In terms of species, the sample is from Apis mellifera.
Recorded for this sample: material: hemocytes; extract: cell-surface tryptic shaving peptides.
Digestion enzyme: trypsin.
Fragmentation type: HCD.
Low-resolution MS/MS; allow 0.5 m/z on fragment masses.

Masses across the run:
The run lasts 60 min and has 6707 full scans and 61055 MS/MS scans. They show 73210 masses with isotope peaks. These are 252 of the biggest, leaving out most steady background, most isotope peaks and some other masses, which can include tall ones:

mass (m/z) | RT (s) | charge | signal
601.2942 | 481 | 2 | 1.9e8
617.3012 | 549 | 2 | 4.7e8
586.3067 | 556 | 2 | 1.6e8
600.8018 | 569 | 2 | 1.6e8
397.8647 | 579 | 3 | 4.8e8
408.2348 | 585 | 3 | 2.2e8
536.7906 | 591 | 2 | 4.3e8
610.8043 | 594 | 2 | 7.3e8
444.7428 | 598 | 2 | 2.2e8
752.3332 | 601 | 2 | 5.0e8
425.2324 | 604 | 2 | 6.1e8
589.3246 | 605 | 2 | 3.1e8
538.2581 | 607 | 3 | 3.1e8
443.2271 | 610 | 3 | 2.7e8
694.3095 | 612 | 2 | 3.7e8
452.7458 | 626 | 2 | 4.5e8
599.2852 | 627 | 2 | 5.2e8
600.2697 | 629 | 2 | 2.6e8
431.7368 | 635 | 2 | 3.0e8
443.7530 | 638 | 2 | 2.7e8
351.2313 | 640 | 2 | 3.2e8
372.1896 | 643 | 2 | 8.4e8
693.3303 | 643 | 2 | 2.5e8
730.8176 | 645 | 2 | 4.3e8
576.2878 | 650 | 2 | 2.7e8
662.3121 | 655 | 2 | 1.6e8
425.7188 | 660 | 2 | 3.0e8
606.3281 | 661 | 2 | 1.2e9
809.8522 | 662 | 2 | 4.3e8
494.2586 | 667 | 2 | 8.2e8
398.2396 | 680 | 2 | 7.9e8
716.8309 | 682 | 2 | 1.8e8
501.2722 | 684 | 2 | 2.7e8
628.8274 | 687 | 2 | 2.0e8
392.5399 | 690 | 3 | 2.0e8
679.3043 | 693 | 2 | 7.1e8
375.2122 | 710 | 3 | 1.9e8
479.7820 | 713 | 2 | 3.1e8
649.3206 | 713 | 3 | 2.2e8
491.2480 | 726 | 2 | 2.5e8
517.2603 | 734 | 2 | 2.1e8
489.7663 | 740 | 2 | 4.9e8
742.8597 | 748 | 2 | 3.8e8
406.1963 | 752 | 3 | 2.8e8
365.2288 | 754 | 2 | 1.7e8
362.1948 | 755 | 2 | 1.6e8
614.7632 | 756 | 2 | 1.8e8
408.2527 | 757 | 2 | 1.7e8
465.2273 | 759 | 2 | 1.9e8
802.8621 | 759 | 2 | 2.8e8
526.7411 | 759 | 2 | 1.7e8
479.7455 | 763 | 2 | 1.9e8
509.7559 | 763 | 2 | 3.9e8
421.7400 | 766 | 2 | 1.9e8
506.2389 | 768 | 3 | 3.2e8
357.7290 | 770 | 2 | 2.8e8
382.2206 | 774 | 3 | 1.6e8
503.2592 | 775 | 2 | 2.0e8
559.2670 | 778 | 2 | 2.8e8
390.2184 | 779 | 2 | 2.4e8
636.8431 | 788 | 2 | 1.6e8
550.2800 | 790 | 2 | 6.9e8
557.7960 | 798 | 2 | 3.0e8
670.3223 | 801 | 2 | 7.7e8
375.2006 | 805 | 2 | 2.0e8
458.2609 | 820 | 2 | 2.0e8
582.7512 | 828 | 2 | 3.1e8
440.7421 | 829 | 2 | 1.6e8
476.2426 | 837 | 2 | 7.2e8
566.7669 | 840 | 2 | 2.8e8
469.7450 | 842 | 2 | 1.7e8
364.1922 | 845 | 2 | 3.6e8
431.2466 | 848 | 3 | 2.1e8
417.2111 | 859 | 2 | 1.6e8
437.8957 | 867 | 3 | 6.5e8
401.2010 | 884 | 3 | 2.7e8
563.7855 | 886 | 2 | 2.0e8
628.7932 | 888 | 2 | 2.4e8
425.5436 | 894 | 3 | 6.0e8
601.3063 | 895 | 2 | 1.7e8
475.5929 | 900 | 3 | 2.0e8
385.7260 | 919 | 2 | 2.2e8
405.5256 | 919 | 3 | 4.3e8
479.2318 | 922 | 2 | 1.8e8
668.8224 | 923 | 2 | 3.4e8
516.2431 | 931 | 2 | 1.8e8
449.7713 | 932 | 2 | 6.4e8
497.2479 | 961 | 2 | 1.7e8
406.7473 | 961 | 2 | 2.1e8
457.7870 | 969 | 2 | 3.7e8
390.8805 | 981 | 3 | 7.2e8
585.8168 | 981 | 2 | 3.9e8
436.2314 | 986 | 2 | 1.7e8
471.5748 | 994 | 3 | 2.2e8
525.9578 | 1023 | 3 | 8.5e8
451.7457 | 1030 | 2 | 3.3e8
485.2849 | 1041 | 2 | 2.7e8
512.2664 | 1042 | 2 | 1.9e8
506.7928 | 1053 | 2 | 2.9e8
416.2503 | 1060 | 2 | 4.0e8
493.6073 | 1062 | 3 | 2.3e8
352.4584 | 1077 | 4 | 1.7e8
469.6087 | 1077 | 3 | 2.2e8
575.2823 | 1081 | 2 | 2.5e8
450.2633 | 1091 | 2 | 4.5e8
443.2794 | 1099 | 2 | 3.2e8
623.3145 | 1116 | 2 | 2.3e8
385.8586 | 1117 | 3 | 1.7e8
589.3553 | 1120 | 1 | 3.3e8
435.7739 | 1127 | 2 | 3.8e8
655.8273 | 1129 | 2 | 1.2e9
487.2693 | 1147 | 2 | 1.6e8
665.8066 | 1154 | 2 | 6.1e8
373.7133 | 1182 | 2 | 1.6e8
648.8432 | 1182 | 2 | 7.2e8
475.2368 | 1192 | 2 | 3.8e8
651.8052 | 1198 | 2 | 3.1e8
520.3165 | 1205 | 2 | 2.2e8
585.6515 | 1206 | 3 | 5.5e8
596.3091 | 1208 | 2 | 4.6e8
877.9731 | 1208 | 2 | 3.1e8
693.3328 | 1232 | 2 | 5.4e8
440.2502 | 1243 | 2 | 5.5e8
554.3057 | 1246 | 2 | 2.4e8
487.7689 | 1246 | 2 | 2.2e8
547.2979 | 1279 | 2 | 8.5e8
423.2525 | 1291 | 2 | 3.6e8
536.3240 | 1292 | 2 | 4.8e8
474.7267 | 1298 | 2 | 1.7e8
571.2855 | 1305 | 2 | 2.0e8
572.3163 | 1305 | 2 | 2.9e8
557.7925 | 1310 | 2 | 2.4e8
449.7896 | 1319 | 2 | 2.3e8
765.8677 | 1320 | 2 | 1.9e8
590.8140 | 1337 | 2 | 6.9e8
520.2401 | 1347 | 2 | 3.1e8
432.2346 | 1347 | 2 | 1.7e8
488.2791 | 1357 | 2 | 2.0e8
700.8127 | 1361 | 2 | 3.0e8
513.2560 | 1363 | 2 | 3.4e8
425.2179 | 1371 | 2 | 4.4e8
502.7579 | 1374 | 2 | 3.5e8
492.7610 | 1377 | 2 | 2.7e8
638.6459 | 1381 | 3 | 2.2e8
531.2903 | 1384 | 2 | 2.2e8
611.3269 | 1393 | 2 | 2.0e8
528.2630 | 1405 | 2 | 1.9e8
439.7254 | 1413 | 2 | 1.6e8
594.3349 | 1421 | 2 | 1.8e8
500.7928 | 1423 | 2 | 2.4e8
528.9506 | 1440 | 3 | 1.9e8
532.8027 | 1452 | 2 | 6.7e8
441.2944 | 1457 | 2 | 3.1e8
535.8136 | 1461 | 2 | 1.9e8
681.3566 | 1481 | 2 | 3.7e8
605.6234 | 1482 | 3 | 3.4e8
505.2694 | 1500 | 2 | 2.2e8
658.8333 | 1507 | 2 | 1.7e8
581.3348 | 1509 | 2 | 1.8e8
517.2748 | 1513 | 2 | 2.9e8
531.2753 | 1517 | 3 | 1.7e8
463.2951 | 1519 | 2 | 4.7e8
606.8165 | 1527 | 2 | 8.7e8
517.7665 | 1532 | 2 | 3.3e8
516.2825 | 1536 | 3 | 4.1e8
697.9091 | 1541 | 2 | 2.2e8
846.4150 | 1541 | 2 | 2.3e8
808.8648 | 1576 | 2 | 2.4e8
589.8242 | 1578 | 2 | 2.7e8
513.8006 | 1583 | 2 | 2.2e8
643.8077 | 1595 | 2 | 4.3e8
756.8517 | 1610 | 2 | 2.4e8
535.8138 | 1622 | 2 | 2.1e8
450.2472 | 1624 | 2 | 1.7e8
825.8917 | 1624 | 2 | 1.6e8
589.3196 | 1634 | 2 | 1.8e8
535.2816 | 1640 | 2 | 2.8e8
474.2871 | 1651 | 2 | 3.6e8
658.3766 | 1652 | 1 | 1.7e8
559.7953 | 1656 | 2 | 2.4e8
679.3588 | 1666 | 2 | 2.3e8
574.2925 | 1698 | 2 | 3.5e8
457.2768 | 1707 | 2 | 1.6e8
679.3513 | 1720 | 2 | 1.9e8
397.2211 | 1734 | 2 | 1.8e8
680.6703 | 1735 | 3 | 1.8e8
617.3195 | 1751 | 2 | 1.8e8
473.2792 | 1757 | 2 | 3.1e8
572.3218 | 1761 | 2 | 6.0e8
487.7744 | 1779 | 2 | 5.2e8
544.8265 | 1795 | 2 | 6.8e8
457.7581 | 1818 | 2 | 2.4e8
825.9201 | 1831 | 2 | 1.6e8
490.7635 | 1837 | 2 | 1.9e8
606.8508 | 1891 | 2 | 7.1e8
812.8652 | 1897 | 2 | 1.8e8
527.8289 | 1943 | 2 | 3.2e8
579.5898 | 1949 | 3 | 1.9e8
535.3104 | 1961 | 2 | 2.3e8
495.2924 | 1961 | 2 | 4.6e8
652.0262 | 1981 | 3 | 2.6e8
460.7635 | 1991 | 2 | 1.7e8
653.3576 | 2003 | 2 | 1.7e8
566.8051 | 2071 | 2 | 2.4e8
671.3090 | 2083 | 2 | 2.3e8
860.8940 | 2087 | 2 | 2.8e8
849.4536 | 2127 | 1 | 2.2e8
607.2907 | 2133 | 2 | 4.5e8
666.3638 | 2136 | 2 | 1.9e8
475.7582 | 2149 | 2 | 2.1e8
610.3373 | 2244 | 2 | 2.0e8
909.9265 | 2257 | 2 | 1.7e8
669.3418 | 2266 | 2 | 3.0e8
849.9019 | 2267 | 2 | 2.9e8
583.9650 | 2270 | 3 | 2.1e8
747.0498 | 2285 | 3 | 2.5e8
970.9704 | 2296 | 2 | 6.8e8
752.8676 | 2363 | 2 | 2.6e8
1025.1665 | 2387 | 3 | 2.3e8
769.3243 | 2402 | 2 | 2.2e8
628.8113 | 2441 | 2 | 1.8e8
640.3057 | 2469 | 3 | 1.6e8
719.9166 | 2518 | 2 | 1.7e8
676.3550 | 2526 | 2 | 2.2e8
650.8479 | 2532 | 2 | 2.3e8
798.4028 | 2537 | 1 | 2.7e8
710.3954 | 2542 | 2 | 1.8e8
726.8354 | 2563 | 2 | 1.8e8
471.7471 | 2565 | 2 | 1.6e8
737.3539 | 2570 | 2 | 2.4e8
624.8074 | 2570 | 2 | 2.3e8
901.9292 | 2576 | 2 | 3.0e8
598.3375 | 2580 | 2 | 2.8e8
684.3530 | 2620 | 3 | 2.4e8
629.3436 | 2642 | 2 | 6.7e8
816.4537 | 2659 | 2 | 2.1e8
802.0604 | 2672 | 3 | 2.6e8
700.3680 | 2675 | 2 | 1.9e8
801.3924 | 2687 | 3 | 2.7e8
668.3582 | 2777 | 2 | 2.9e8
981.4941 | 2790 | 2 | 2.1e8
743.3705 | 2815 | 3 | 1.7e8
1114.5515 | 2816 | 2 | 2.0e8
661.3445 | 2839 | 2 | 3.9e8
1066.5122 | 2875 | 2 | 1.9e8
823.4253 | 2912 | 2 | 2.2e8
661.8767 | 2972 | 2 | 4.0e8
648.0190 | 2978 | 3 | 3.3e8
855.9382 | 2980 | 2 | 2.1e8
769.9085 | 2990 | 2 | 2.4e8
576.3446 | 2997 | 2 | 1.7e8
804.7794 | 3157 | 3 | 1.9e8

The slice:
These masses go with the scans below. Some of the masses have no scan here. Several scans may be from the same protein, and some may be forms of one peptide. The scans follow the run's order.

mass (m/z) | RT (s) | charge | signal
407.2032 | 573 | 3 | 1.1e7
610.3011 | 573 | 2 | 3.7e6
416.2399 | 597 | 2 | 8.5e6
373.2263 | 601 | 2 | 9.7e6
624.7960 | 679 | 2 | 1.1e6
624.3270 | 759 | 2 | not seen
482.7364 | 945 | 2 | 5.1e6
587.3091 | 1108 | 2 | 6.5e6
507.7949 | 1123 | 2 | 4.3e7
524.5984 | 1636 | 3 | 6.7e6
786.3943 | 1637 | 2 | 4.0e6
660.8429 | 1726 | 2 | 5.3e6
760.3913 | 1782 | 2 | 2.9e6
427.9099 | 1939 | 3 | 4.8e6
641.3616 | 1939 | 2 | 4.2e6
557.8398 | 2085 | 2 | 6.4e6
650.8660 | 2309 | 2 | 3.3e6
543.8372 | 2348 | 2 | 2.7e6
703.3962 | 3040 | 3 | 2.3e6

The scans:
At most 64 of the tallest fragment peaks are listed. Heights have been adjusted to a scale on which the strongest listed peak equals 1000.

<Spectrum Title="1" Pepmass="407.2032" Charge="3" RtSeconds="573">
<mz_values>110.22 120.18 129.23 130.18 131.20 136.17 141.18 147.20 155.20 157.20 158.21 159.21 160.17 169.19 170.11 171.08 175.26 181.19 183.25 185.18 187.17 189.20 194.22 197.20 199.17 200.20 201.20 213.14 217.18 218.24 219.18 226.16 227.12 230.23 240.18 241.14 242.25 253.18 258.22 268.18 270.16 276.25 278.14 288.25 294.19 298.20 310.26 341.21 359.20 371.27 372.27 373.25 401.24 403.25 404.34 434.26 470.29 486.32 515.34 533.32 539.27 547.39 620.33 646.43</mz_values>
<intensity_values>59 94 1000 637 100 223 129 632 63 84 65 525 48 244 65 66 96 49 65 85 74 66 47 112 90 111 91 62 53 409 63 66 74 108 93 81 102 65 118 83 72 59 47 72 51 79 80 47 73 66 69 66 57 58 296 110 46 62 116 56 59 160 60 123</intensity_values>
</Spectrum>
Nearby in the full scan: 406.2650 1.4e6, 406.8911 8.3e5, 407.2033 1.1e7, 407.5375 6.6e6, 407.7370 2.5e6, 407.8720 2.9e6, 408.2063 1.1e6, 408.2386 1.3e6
Peak labels: 129.23 = y_1-H2O, 147.20 = y_1, 159.21 = Imm-W, 200.20 = y_2-H2O, 218.24 = y_2, 242.25 = b_2, 371.27 = b_3, 404.34 = y_3, 486.32 = b_4, 515.34 = y_4-H2O, 533.32 = y_4, 620.33 = y_5
Best match: LKEDNSEWAK - 0.99
From: 3-hydroxyisobutyryl-CoA hydrolase, mitochondrial (412796, A0A7M7GYA0)

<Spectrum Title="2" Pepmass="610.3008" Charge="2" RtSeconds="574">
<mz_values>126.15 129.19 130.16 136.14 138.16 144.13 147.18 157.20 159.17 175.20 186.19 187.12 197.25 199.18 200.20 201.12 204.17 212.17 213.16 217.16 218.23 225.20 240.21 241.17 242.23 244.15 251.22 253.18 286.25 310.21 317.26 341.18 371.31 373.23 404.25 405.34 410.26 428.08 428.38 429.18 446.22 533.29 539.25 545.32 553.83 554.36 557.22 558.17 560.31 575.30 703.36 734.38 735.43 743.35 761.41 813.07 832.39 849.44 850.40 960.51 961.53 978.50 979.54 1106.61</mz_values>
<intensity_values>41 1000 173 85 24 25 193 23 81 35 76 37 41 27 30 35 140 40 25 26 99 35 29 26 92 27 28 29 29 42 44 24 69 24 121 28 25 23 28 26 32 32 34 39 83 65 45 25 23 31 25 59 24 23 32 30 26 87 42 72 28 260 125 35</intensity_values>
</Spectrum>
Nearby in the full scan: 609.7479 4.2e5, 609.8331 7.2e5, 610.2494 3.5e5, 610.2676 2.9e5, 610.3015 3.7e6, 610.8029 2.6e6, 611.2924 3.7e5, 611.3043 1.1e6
Same neutral mass as scan 1, at another charge and at about the same time. Shared peaks include scan 1's b_2, b_3, y_1, y_2, y_3 and y_4.
Peak labels: 129.19 = y_1-H2O, 147.18 = y_1, 159.17 = Imm-W, 200.20 = y_2-H2O, 201.12 = y_2-NH3, 218.23 = y_2, 225.20 = b_2-NH3, 242.23 = b_2, 371.31 = b_3, 404.25 = y_3, 405.34 = y_3 iso1, 533.29 = y_4, 553.83 = y_9++, 734.38 = y_6, 735.43 = y_6 iso1, 832.39 = y_7-NH3, 849.44 = y_7, 850.40 = y_7 iso1, 960.51 = y_8-H2O, 978.50 = y_8, 979.54 = y_8 iso1, 1106.61 = y_9
Best match: LKEDNSEWAK - 0.99
From: 3-hydroxyisobutyryl-CoA hydrolase, mitochondrial (412796, A0A7M7GYA0)

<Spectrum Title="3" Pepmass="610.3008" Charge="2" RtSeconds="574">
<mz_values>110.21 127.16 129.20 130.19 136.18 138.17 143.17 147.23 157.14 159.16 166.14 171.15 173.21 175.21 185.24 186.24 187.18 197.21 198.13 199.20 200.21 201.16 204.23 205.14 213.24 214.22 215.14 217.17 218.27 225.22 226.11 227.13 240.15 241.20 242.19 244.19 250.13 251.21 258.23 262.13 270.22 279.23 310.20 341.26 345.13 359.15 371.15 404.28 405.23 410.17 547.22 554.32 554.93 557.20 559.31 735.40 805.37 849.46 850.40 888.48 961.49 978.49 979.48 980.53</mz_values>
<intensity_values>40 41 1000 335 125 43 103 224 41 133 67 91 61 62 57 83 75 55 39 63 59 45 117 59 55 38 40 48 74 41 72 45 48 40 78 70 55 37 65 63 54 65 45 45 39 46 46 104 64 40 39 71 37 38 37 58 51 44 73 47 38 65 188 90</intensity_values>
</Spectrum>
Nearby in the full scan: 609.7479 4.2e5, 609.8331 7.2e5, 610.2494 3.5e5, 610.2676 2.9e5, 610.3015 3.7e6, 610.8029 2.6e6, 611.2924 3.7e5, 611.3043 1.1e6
The same precursor as scan 2 and at about the same time. The peaks in common include that scan's b_2, b_3, y_1, y_2, y_3, y_7 and y_8.
Peak labels: 129.20 = y_1-H2O, 147.23 = y_1, 159.16 = Imm-W, 218.27 = y_2, 225.22 = b_2-NH3, 242.19 = b_2, 371.15 = b_3, 404.28 = y_3, 849.46 = y_7, 961.49 = y_8-NH3, 978.49 = y_8
Best match: LKEDNSEWAK - 0.99
From: 3-hydroxyisobutyryl-CoA hydrolase, mitochondrial (412796, A0A7M7GYA0)

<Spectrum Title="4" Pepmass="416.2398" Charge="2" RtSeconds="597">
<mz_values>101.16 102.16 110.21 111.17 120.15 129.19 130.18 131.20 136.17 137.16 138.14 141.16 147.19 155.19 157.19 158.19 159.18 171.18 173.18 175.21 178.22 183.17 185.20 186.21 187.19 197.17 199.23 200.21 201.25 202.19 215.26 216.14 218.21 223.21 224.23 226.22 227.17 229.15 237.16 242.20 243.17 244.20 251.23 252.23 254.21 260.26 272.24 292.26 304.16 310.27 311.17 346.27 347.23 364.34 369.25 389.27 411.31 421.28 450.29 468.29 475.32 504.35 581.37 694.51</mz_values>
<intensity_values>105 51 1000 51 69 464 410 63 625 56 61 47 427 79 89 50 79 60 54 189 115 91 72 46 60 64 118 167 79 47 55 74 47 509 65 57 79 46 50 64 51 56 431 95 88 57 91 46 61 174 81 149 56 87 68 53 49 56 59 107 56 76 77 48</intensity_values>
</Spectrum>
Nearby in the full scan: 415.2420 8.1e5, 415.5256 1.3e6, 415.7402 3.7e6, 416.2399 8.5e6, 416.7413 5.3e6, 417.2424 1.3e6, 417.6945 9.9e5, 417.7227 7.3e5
Peak labels: 129.19 = y_1-H2O, 136.17 = Imm-Y, 147.19 = y_1, 223.21 = a_2, 251.23 = b_2, 292.26 = y_2-H2O, 310.27 = y_2, 346.27 = b_3-H2O, 364.34 = b_3, 411.31 = y_3, 421.28 = b_4, 450.29 = y_4-H2O, 468.29 = y_4, 504.35 = b_5-H2O, 581.37 = y_5, 694.51 = y_6
Best match: HLIGTYK - 0.99
From: 3-hydroxyisobutyryl-CoA hydrolase, mitochondrial (412796, A0A7M7GYA0)

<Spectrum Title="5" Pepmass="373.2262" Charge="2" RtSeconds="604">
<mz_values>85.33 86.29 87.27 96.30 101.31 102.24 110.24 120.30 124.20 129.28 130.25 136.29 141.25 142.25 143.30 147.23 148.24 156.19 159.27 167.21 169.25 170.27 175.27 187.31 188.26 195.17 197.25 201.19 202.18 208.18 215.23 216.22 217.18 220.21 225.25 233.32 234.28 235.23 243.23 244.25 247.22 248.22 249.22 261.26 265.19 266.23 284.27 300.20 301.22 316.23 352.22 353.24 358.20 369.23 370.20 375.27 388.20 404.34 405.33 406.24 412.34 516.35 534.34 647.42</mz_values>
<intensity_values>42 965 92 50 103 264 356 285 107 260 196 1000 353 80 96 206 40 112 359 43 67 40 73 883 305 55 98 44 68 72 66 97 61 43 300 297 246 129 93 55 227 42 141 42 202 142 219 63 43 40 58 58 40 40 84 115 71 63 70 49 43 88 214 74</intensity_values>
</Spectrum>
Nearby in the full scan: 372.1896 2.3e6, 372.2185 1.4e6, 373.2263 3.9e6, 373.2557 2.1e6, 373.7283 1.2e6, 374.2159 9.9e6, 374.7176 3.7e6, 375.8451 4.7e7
Peak labels: none
Best match: unassigned

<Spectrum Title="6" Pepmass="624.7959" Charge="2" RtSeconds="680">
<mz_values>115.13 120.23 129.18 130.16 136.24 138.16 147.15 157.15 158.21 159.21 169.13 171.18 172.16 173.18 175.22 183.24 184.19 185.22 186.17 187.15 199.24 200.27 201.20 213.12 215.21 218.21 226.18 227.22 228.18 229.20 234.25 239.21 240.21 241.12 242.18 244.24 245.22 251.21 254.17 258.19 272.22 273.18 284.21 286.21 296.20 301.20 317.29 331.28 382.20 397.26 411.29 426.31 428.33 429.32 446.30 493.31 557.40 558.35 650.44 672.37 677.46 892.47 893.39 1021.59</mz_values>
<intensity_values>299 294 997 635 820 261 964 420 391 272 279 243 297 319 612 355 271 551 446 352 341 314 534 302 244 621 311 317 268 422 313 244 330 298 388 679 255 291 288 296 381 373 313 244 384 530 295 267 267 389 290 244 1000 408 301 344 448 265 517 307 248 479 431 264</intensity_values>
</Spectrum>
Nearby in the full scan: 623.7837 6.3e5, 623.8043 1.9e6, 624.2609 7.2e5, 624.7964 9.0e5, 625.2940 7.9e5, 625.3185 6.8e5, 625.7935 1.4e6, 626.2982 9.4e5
Peak labels: 136.24 = Imm-Y, 157.15 = y_1-H2O, 175.22 = y_1, 201.20 = a_2, 229.20 = b_2, 331.28 = y_3, 397.26 = b_4-NH3, 411.29 = y_4-NH3, 428.33 = y_4, 557.40 = y_5, 672.37 = y_6, 892.47 = y_8
Best match: IDQGYDEPGVR - 0.99
From: Pre-mRNA-splicing factor SPF27 (408527, A0A7M7GR33)

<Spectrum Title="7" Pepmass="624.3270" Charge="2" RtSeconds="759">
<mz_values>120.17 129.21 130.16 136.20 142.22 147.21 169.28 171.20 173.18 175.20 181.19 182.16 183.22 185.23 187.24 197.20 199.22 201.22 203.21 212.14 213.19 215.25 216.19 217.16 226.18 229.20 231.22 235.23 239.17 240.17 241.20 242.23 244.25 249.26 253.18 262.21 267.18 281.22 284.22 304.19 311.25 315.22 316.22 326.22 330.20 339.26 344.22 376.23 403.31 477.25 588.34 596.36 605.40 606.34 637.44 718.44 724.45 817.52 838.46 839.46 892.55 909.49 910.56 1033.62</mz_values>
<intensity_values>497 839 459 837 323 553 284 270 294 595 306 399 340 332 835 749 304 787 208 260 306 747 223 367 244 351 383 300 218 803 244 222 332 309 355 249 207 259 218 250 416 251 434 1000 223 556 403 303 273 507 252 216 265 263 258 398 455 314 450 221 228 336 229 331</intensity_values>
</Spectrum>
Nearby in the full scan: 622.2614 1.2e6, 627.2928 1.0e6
Peak labels: 129.21 = y_1-H2O, 147.21 = y_1, 187.24 = a_2, 197.20 = b_2-H2O, 215.25 = b_2, 262.21 = y_2, 284.22 = b_3-H2O, 376.23 = y_3, 403.31 = a_4, 477.25 = y_4, 588.34 = y_5-NH3, 605.40 = y_5, 718.44 = y_6, 817.52 = y_7, 1033.62 = y_9
Best match: ITSEVLQTNDK - 0.99
From: Proline-rich protein PRCC isoform X1 (725042, A0A7M7H5J9)

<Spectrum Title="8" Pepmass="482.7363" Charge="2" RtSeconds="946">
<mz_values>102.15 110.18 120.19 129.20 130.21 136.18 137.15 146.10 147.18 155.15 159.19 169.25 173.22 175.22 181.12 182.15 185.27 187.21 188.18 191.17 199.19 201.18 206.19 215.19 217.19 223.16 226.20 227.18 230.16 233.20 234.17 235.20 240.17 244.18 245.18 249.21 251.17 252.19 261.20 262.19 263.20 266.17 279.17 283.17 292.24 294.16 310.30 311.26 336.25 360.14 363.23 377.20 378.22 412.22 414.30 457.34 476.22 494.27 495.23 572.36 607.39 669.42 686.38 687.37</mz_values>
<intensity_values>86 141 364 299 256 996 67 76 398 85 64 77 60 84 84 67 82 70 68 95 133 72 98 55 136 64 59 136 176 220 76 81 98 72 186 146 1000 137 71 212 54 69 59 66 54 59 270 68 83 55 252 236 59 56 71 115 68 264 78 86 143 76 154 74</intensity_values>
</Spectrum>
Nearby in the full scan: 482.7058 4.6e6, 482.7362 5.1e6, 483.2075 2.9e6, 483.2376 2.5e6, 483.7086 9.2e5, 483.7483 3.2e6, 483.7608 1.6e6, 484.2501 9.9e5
Peak labels: 102.15 = a_1, 129.20 = y_1-H2O, 147.18 = y_1, 217.19 = a_2, 227.18 = b_2-H2O, 244.18 = y_2-H2O, 245.18 = b_2 or y_2-NH3, 262.19 = y_2, 363.23 = y_3, 476.22 = y_4-H2O, 494.27 = y_4, 495.23 = y_4 iso1, 607.39 = y_5
Best match: EDLLMTDK - 0.99
From: 3-hydroxyisobutyryl-CoA hydrolase, mitochondrial (412796, A0A7M7GYA0)

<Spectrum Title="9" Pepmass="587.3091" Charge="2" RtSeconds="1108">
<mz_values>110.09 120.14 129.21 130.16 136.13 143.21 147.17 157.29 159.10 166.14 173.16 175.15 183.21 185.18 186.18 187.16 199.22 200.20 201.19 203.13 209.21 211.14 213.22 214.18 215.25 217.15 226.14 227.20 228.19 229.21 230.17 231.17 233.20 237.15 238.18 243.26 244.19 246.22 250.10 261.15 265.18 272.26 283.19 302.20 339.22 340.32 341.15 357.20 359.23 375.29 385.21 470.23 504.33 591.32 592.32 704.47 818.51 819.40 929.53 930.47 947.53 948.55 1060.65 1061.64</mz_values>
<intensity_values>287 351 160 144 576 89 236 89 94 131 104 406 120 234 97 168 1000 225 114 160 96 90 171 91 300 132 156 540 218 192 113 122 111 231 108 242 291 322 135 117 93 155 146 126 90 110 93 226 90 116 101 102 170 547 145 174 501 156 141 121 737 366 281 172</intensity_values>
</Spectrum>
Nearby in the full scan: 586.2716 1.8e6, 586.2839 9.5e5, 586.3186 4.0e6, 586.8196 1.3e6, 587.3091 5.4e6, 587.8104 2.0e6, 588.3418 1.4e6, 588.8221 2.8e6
Peak labels: 175.15 = y_1, 199.22 = a_2, 209.21 = b_2-H2O, 227.20 = b_2, 246.22 = y_2, 375.29 = y_3, 470.23 = b_4, 504.33 = y_4, 591.32 = y_5, 592.32 = y_5 iso1, 704.47 = y_6, 818.51 = y_7, 819.40 = y_7 iso1, 929.53 = y_8-H2O, 947.53 = y_8, 948.55 = y_8 iso1, 1060.65 = y_9, 1061.64 = y_9 iso1
Best match: ILENLSEEAR - 0.99
From: Methionine--tRNA ligase, mitochondrial (LOC724733, A0A7M7IML3)

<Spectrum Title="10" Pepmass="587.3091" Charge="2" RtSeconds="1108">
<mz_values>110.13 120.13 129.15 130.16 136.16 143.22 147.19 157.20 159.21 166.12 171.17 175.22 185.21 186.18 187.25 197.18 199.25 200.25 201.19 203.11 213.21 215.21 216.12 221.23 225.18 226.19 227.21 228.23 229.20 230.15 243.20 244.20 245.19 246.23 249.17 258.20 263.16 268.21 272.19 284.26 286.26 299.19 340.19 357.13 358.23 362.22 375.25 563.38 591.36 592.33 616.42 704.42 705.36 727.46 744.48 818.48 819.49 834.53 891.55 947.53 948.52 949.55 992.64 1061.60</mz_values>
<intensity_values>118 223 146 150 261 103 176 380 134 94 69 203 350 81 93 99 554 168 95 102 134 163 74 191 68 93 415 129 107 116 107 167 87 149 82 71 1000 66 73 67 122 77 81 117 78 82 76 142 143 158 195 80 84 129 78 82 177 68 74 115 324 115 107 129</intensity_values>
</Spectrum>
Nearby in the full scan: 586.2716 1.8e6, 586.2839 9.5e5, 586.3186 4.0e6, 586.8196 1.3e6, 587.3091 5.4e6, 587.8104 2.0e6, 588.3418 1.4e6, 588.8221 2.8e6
Same precursor as scan 9 and at about the same time. Recurring here: scan 9's b_2, y_1, y_2, y_3, y_5, y_6, y_7 and y_8.
Peak labels: 157.20 = y_1-H2O, 175.22 = y_1, 199.25 = a_2, 227.21 = b_2, 246.23 = y_2, 375.25 = y_3, 591.36 = y_5, 704.42 = y_6, 818.48 = y_7, 947.53 = y_8
Best match: ILENLSEEAR - 0.99
From: Methionine--tRNA ligase, mitochondrial (LOC724733, A0A7M7IML3)

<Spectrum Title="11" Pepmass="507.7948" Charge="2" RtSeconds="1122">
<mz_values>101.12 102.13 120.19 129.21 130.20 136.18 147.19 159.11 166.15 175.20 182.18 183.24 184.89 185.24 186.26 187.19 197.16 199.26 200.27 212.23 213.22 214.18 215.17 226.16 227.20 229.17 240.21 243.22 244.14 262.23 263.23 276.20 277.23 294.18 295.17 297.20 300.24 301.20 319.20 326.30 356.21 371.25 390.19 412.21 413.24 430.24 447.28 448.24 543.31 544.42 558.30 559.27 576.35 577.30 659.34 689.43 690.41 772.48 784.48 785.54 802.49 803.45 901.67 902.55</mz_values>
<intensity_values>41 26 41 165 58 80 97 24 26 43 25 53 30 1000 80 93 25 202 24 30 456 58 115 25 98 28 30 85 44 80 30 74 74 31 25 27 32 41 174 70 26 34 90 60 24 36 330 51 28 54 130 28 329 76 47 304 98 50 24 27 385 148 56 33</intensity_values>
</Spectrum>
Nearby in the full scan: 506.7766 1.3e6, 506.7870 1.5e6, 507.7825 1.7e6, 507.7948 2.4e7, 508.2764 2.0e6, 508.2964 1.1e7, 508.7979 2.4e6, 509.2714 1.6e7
Peak labels: 129.21 = y_1-H2O, 147.19 = y_1, 185.24 = a_2, 213.22 = b_2, 215.17 = y_5-H2O++, 262.23 = y_2, 301.20 = y_3-H2O, 319.20 = y_3, 326.30 = b_3, 390.19 = y_4, 430.24 = y_5-NH3, 447.28 = y_5, 448.24 = y_5 iso1, 558.30 = y_6-H2O, 576.35 = y_6, 577.30 = y_6 iso1, 689.43 = y_7, 690.41 = y_7 iso1, 784.48 = y_8-H2O, 785.54 = y_8-NH3, 802.49 = y_8, 803.45 = y_8 iso1, 901.67 = y_9, 902.55 = y_9 iso1
Best match: LVIIEGAGDK - 0.99
From: 3-hydroxyisobutyryl-CoA hydrolase, mitochondrial (412796, A0A7M7GYA0)

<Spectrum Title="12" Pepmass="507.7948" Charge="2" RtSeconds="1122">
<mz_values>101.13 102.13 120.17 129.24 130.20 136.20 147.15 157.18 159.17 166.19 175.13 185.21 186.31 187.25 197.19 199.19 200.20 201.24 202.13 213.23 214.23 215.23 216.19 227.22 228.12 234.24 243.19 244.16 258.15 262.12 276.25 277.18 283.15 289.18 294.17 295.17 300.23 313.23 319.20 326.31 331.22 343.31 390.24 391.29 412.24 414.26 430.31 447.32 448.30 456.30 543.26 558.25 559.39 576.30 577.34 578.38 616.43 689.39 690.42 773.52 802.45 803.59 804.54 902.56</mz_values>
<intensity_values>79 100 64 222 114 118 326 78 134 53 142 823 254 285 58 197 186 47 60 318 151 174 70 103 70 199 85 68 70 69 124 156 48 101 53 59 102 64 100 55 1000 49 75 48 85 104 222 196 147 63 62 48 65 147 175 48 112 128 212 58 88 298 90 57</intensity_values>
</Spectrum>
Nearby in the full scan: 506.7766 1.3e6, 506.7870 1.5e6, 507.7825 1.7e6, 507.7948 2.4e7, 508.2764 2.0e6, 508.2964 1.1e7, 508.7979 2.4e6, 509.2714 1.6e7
The same precursor as scan 11 and at about the same time. Recurring here: that scan's y_1, y_2, y_3, y_4, y_5, y_6, y_7 and y_8.
Peak labels: 129.24 = y_1-H2O, 147.15 = y_1, 185.21 = a_2, 213.23 = b_2, 262.12 = y_2, 319.20 = y_3, 326.31 = b_3, 390.24 = y_4, 447.32 = y_5, 558.25 = y_6-H2O, 576.30 = y_6, 689.39 = y_7, 802.45 = y_8
Best match: LVIIEGAGDK - 0.99
From: 3-hydroxyisobutyryl-CoA hydrolase, mitochondrial (412796, A0A7M7GYA0)

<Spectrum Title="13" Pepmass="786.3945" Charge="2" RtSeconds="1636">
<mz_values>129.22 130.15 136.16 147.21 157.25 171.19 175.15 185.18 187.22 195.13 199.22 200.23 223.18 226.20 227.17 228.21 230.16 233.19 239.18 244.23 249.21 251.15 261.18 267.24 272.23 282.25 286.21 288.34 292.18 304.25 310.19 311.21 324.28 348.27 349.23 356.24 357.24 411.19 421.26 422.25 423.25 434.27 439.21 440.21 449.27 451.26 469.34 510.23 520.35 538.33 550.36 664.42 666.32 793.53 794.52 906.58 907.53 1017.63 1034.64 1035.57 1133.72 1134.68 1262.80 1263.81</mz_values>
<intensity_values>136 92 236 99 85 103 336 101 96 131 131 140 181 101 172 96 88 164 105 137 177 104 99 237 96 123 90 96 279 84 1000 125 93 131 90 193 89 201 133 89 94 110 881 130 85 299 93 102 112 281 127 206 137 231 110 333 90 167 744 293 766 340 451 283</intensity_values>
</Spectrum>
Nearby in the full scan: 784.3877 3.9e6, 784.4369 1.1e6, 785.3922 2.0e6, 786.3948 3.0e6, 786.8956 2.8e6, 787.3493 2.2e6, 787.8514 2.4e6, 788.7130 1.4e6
Peak labels: 136.16 = Imm-Y, 157.25 = y_1-H2O, 175.15 = y_1, 282.25 = a_3, 288.34 = y_2, 292.18 = b_3-H2O, 310.19 = b_3, 411.19 = a_4, 421.26 = b_4-H2O, 434.27 = y_3-NH3, 439.21 = b_4, 440.21 = b_4 iso1, 451.26 = y_3, 510.23 = a_5, 520.35 = b_5-H2O, 538.33 = b_5, 550.36 = y_4, 664.42 = y_5, 666.32 = b_6, 793.53 = y_6, 794.52 = y_6 iso1, 906.58 = y_7, 907.53 = y_7 iso1, 1017.63 = y_8-NH3, 1034.64 = y_8, 1035.57 = y_8 iso1, 1133.72 = y_9, 1134.68 = y_9 iso1, 1262.80 = y_10, 1263.81 = y_10 iso1
Best match: DGHEVQLENVYIR - 0.99
From: Small nuclear ribonucleoprotein Sm D3 (724533, A0A7M7GTZ2)

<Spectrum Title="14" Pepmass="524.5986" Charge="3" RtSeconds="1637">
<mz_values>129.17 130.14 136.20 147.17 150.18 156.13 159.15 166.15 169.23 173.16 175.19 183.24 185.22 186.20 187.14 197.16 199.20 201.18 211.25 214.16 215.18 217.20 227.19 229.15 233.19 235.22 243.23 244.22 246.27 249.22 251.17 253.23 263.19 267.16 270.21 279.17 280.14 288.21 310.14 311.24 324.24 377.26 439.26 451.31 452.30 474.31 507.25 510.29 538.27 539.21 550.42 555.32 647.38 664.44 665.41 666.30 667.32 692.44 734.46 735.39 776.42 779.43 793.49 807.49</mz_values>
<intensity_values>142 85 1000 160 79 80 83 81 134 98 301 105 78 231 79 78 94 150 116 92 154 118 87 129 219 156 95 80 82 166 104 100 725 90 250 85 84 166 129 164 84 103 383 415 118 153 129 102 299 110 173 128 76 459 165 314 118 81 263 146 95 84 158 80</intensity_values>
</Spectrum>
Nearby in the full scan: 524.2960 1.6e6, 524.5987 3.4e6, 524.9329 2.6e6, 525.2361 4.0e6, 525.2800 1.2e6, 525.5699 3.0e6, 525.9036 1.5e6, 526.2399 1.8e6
The same neutral mass as scan 13, at another charge and at about the same time. The peaks in common include that scan's b_5, b_6, y_1, y_2, y_3, y_4, y_5 and y_6.
Peak labels: 136.20 = Imm-Y, 173.16 = b_2, 175.19 = y_1, 288.21 = y_2, 310.14 = b_3, 439.26 = b_4, 451.31 = y_3, 452.30 = y_3 iso1, 510.29 = a_5, 538.27 = b_5, 539.21 = b_5 iso1, 550.42 = y_4, 647.38 = y_5-NH3, 664.44 = y_5, 665.41 = y_5 iso1, 666.30 = b_6, 667.32 = b_6 iso1, 779.43 = b_7, 793.49 = y_6
Best match: DGHEVQLENVYIR - 0.99
From: Small nuclear ribonucleoprotein Sm D3 (724533, A0A7M7GTZ2)

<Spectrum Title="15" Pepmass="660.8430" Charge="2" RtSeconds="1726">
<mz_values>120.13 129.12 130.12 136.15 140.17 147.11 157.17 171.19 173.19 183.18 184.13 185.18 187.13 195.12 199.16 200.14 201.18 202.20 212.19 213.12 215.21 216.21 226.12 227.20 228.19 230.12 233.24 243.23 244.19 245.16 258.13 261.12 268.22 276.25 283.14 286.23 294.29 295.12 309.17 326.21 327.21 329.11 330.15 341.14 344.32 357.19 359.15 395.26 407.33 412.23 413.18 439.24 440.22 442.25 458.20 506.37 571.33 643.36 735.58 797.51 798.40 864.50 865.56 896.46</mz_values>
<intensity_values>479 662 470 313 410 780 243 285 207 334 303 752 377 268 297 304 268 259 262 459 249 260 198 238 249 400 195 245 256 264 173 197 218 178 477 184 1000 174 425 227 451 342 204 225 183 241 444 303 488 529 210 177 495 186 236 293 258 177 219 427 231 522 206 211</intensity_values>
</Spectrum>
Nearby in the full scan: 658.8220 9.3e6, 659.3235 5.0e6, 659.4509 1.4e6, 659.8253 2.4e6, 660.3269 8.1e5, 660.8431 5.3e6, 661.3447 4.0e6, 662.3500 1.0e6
Peak labels: 120.13 = Imm-F, 129.12 = y_1-H2O, 147.11 = y_1, 212.19 = b_2-H2O, 213.12 = b_2-NH3, 230.12 = b_2, 276.25 = y_2-H2O, 294.29 = y_2, 326.21 = b_3-H2O, 327.21 = b_3-NH3, 344.32 = b_3, 407.33 = y_3, 439.24 = b_4-H2O, 440.22 = b_4-NH3, 506.37 = y_4, 735.58 = y_6, 864.50 = y_7, 865.56 = y_7 iso1, 896.46 = b_8-H2O
Best match: QTNIENDVLFK - 0.99
From: 3-hydroxyisobutyryl-CoA hydrolase, mitochondrial (412796, A0A7M7GYA0)

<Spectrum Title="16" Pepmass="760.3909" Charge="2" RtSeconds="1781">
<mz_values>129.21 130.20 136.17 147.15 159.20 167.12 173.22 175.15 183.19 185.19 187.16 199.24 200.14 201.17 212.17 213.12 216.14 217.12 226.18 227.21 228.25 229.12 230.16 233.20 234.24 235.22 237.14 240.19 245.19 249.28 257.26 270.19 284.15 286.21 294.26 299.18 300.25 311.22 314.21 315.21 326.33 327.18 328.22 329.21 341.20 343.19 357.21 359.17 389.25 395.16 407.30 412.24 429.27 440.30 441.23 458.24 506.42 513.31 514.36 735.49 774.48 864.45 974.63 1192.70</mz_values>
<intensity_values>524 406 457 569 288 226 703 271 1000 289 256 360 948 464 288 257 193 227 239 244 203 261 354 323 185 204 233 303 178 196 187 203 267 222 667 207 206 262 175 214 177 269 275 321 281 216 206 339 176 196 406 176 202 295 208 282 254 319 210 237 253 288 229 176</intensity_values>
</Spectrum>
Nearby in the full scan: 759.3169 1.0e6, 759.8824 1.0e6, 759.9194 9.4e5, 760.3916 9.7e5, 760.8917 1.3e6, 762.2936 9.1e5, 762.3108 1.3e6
Relative to scan 15, this peptide measures about 199.10 Da heavier. The peaks in common include scan 15's y_1, y_2, y_3, y_4, y_6 and y_7. Shifted by that mass: scan 15's b_2 to 429.27 (b_4 here).
Peak labels: 129.21 = y_1-H2O, 147.15 = y_1, 183.19 = b_2-NH3, 200.14 = b_2, 294.26 = y_2, 311.22 = b_3-NH3, 328.22 = b_3, 389.25 = y_3-H2O, 407.30 = y_3, 412.24 = b_4-NH3, 429.27 = b_4, 506.42 = y_4, 735.49 = y_6, 864.45 = y_7, 1192.70 = y_10
Best match: AQQTNIENDVLFK - 0.99
From: 3-hydroxyisobutyryl-CoA hydrolase, mitochondrial (412796, A0A7M7GYA0)

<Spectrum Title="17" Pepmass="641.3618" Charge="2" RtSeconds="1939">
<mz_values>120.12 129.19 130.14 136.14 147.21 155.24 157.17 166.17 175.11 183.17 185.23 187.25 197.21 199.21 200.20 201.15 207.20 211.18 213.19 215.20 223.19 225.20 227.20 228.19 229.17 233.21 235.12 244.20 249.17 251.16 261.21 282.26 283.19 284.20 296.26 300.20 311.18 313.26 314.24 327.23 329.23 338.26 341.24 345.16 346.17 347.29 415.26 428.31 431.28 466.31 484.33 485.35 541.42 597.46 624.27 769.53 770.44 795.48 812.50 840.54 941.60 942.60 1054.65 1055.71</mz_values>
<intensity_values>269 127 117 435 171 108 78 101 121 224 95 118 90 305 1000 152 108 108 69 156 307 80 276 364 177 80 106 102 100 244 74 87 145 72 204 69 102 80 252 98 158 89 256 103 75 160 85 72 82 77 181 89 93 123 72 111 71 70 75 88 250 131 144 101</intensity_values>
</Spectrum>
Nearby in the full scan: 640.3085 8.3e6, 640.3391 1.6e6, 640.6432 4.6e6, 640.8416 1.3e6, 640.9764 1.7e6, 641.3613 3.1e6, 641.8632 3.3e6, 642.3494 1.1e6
Peak labels: 129.19 = y_1-H2O, 147.21 = y_1, 200.20 = a_2, 211.18 = b_2-NH3, 228.19 = b_2, 313.26 = a_3, 329.23 = y_3-H2O, 341.24 = b_3, 347.29 = y_3, 466.31 = y_4-H2O, 484.33 = y_4, 597.46 = y_5, 840.54 = y_7, 941.60 = y_8, 942.60 = y_8 iso1, 1054.65 = y_9, 1055.71 = y_9 iso1
Best match: NLLTNELHSIK - 0.99
From: 3-hydroxyisobutyryl-CoA hydrolase, mitochondrial (412796, A0A7M7GYA0)

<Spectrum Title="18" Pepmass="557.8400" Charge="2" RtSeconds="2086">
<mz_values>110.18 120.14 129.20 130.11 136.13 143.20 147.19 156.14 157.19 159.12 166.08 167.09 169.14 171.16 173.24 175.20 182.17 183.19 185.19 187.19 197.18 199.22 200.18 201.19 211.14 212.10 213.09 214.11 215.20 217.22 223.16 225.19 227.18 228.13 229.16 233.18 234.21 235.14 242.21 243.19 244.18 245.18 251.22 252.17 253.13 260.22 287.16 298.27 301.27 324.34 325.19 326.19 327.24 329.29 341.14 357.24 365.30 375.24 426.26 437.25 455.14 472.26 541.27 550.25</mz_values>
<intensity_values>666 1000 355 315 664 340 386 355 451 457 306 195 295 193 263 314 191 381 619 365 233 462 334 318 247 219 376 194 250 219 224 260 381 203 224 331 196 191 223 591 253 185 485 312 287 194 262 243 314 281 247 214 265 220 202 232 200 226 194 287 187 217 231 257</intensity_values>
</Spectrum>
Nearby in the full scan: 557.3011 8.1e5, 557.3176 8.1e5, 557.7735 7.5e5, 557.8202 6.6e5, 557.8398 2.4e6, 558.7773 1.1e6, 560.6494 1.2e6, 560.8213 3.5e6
Peak labels: none
Best match: no reliable match

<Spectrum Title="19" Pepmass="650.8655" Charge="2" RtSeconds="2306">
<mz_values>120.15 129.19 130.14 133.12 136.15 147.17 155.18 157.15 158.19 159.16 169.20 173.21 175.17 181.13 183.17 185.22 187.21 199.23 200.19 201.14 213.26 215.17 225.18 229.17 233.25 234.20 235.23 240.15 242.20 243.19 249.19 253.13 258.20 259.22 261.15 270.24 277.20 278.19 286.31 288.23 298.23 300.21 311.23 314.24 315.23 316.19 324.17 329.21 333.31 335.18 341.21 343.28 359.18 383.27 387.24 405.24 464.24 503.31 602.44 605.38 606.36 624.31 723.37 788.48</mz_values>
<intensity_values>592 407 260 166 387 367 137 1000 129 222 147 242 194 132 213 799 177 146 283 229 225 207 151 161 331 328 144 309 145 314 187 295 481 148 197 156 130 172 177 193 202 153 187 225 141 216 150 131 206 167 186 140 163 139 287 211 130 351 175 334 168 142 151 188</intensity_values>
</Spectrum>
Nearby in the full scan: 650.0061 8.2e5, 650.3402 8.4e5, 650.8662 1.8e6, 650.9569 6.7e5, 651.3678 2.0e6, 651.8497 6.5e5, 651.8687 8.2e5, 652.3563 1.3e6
Peak labels: 129.19 = y_1-H2O, 147.17 = y_1, 157.15 = a_2, 159.16 = Imm-W, 185.22 = b_2, 234.20 = y_2, 286.31 = a_3, 314.24 = b_3, 333.31 = y_3, 503.31 = y_5, 602.44 = y_6, 788.48 = y_7
Best match: ALEAQWVGLVSK - 0.99
From: Pre-mRNA-splicing factor SPF27 (408527, A0A7M7GR33)

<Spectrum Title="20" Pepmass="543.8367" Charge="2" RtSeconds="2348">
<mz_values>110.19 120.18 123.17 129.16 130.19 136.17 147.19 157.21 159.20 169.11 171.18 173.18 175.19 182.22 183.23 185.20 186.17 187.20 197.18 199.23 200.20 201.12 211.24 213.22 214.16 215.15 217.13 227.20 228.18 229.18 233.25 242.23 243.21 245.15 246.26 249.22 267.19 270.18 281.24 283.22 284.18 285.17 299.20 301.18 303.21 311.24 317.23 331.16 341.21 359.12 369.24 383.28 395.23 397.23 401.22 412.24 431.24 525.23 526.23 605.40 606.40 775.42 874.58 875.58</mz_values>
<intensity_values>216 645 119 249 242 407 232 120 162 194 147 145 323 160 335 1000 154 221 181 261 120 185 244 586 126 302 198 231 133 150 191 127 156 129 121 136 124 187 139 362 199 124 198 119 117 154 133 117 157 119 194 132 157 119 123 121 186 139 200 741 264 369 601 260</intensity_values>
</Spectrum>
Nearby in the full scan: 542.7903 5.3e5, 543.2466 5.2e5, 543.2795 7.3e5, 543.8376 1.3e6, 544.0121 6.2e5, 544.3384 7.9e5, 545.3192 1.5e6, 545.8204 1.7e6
Peak labels: 136.17 = Imm-Y, 157.21 = y_1-H2O, 175.19 = y_1, 185.20 = a_2, 213.22 = b_2, 215.15 = y_2-NH3, 303.21 = y_5++, 341.21 = a_4, 369.24 = b_4, 395.23 = y_3, 605.40 = y_5, 606.40 = y_5 iso1, 775.42 = y_7, 874.58 = y_8, 875.58 = y_8 iso1
Best match: LVVGIPLYGR - 0.99
From: chitinase (LOC408874, A0A7M7MKK8)

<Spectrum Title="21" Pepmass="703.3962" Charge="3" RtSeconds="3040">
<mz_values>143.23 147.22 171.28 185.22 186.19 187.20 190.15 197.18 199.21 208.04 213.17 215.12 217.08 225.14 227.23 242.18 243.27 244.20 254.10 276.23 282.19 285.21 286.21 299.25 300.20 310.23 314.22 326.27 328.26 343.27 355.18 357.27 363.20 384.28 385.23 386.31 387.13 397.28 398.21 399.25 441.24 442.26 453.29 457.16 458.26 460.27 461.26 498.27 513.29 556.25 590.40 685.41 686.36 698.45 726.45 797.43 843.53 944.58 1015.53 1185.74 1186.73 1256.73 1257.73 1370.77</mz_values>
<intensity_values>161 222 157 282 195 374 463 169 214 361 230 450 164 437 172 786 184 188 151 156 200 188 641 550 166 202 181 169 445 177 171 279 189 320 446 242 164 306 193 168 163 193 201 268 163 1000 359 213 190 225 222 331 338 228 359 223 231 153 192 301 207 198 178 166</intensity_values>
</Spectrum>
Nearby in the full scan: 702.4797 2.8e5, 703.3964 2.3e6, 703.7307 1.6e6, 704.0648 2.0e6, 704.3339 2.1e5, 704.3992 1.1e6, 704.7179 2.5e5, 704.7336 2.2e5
Peak labels: 147.22 = y_1, 225.14 = b_2-NH3, 242.18 = b_2, 276.23 = y_2, 282.19 = b_3-NH3, 299.25 = b_3, 363.20 = y_3, 384.28 = a_4, 442.26 = y_4-H2O, 460.27 = y_4, 461.26 = y_4 iso1, 685.41 = y_13++, 843.53 = y_7, 944.58 = y_8, 1015.53 = y_9, 1185.74 = y_11, 1186.73 = y_11 iso1, 1256.73 = y_12, 1257.73 = y_12 iso1
Best match: LQGIDVLLAGIATHFVPSEK - 0.99
From: 3-hydroxyisobutyryl-CoA hydrolase, mitochondrial (412796, A0A7M7GYA0)

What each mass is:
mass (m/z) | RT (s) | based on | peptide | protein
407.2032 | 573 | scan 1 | LKEDNSEWAK | 3-hydroxyisobutyryl-CoA hydrolase, mitochondrial (A0A7M7GYA0)
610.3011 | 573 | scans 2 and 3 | LKEDNSEWAK | 3-hydroxyisobutyryl-CoA hydrolase, mitochondrial (A0A7M7GYA0)
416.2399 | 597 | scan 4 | HLIGTYK | 3-hydroxyisobutyryl-CoA hydrolase, mitochondrial (A0A7M7GYA0)
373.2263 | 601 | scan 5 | no label | -
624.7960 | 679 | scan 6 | IDQGYDEPGVR | Pre-mRNA-splicing factor SPF27 (A0A7M7GR33)
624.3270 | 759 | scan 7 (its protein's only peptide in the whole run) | ITSEVLQTNDK | Proline-rich protein PRCC isoform X1 (A0A7M7H5J9) (rests on one peptide)
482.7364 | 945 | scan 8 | EDLLMTDK | 3-hydroxyisobutyryl-CoA hydrolase, mitochondrial (A0A7M7GYA0)
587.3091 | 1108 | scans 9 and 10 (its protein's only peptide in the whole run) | ILENLSEEAR | Methionine--tRNA ligase, mitochondrial (A0A7M7IML3) (rests on one peptide)
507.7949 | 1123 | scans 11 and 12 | LVIIEGAGDK | 3-hydroxyisobutyryl-CoA hydrolase, mitochondrial (A0A7M7GYA0)
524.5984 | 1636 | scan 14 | DGHEVQLENVYIR | Small nuclear ribonucleoprotein Sm D3 (A0A7M7GTZ2)
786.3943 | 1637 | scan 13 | DGHEVQLENVYIR | Small nuclear ribonucleoprotein Sm D3 (A0A7M7GTZ2)
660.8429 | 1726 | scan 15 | QTNIENDVLFK | 3-hydroxyisobutyryl-CoA hydrolase, mitochondrial (A0A7M7GYA0)
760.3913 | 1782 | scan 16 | AQQTNIENDVLFK | 3-hydroxyisobutyryl-CoA hydrolase, mitochondrial (A0A7M7GYA0)
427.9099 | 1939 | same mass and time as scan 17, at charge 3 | NLLTNELHSIK | 3-hydroxyisobutyryl-CoA hydrolase, mitochondrial (A0A7M7GYA0)
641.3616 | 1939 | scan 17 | NLLTNELHSIK | 3-hydroxyisobutyryl-CoA hydrolase, mitochondrial (A0A7M7GYA0)
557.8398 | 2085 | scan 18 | no label | -
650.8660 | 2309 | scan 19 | ALEAQWVGLVSK | Pre-mRNA-splicing factor SPF27 (A0A7M7GR33)
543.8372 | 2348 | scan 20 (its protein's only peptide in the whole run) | LVVGIPLYGR | chitinase (A0A7M7MKK8) (rests on one peptide)
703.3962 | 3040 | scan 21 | LQGIDVLLAGIATHFVPSEK | 3-hydroxyisobutyryl-CoA hydrolase, mitochondrial (A0A7M7GYA0)

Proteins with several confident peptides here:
- Scans 1, 2, 3, 4, 8, 11, 12, 15, 16, 17 and 21: 8 peptides of 3-hydroxyisobutyryl-CoA hydrolase, mitochondrial (412796, A0A7M7GYA0). These scans cover residues 78-90, 130-139, 175-181, 251-270, 276-283, 327-336 and 421-431 of its 440 residues.
- Scans 6 and 19: 2 peptides of Pre-mRNA-splicing factor SPF27 (408527, A0A7M7GR33). These scans cover residues 13-23 and 174-185 of its 251 residues.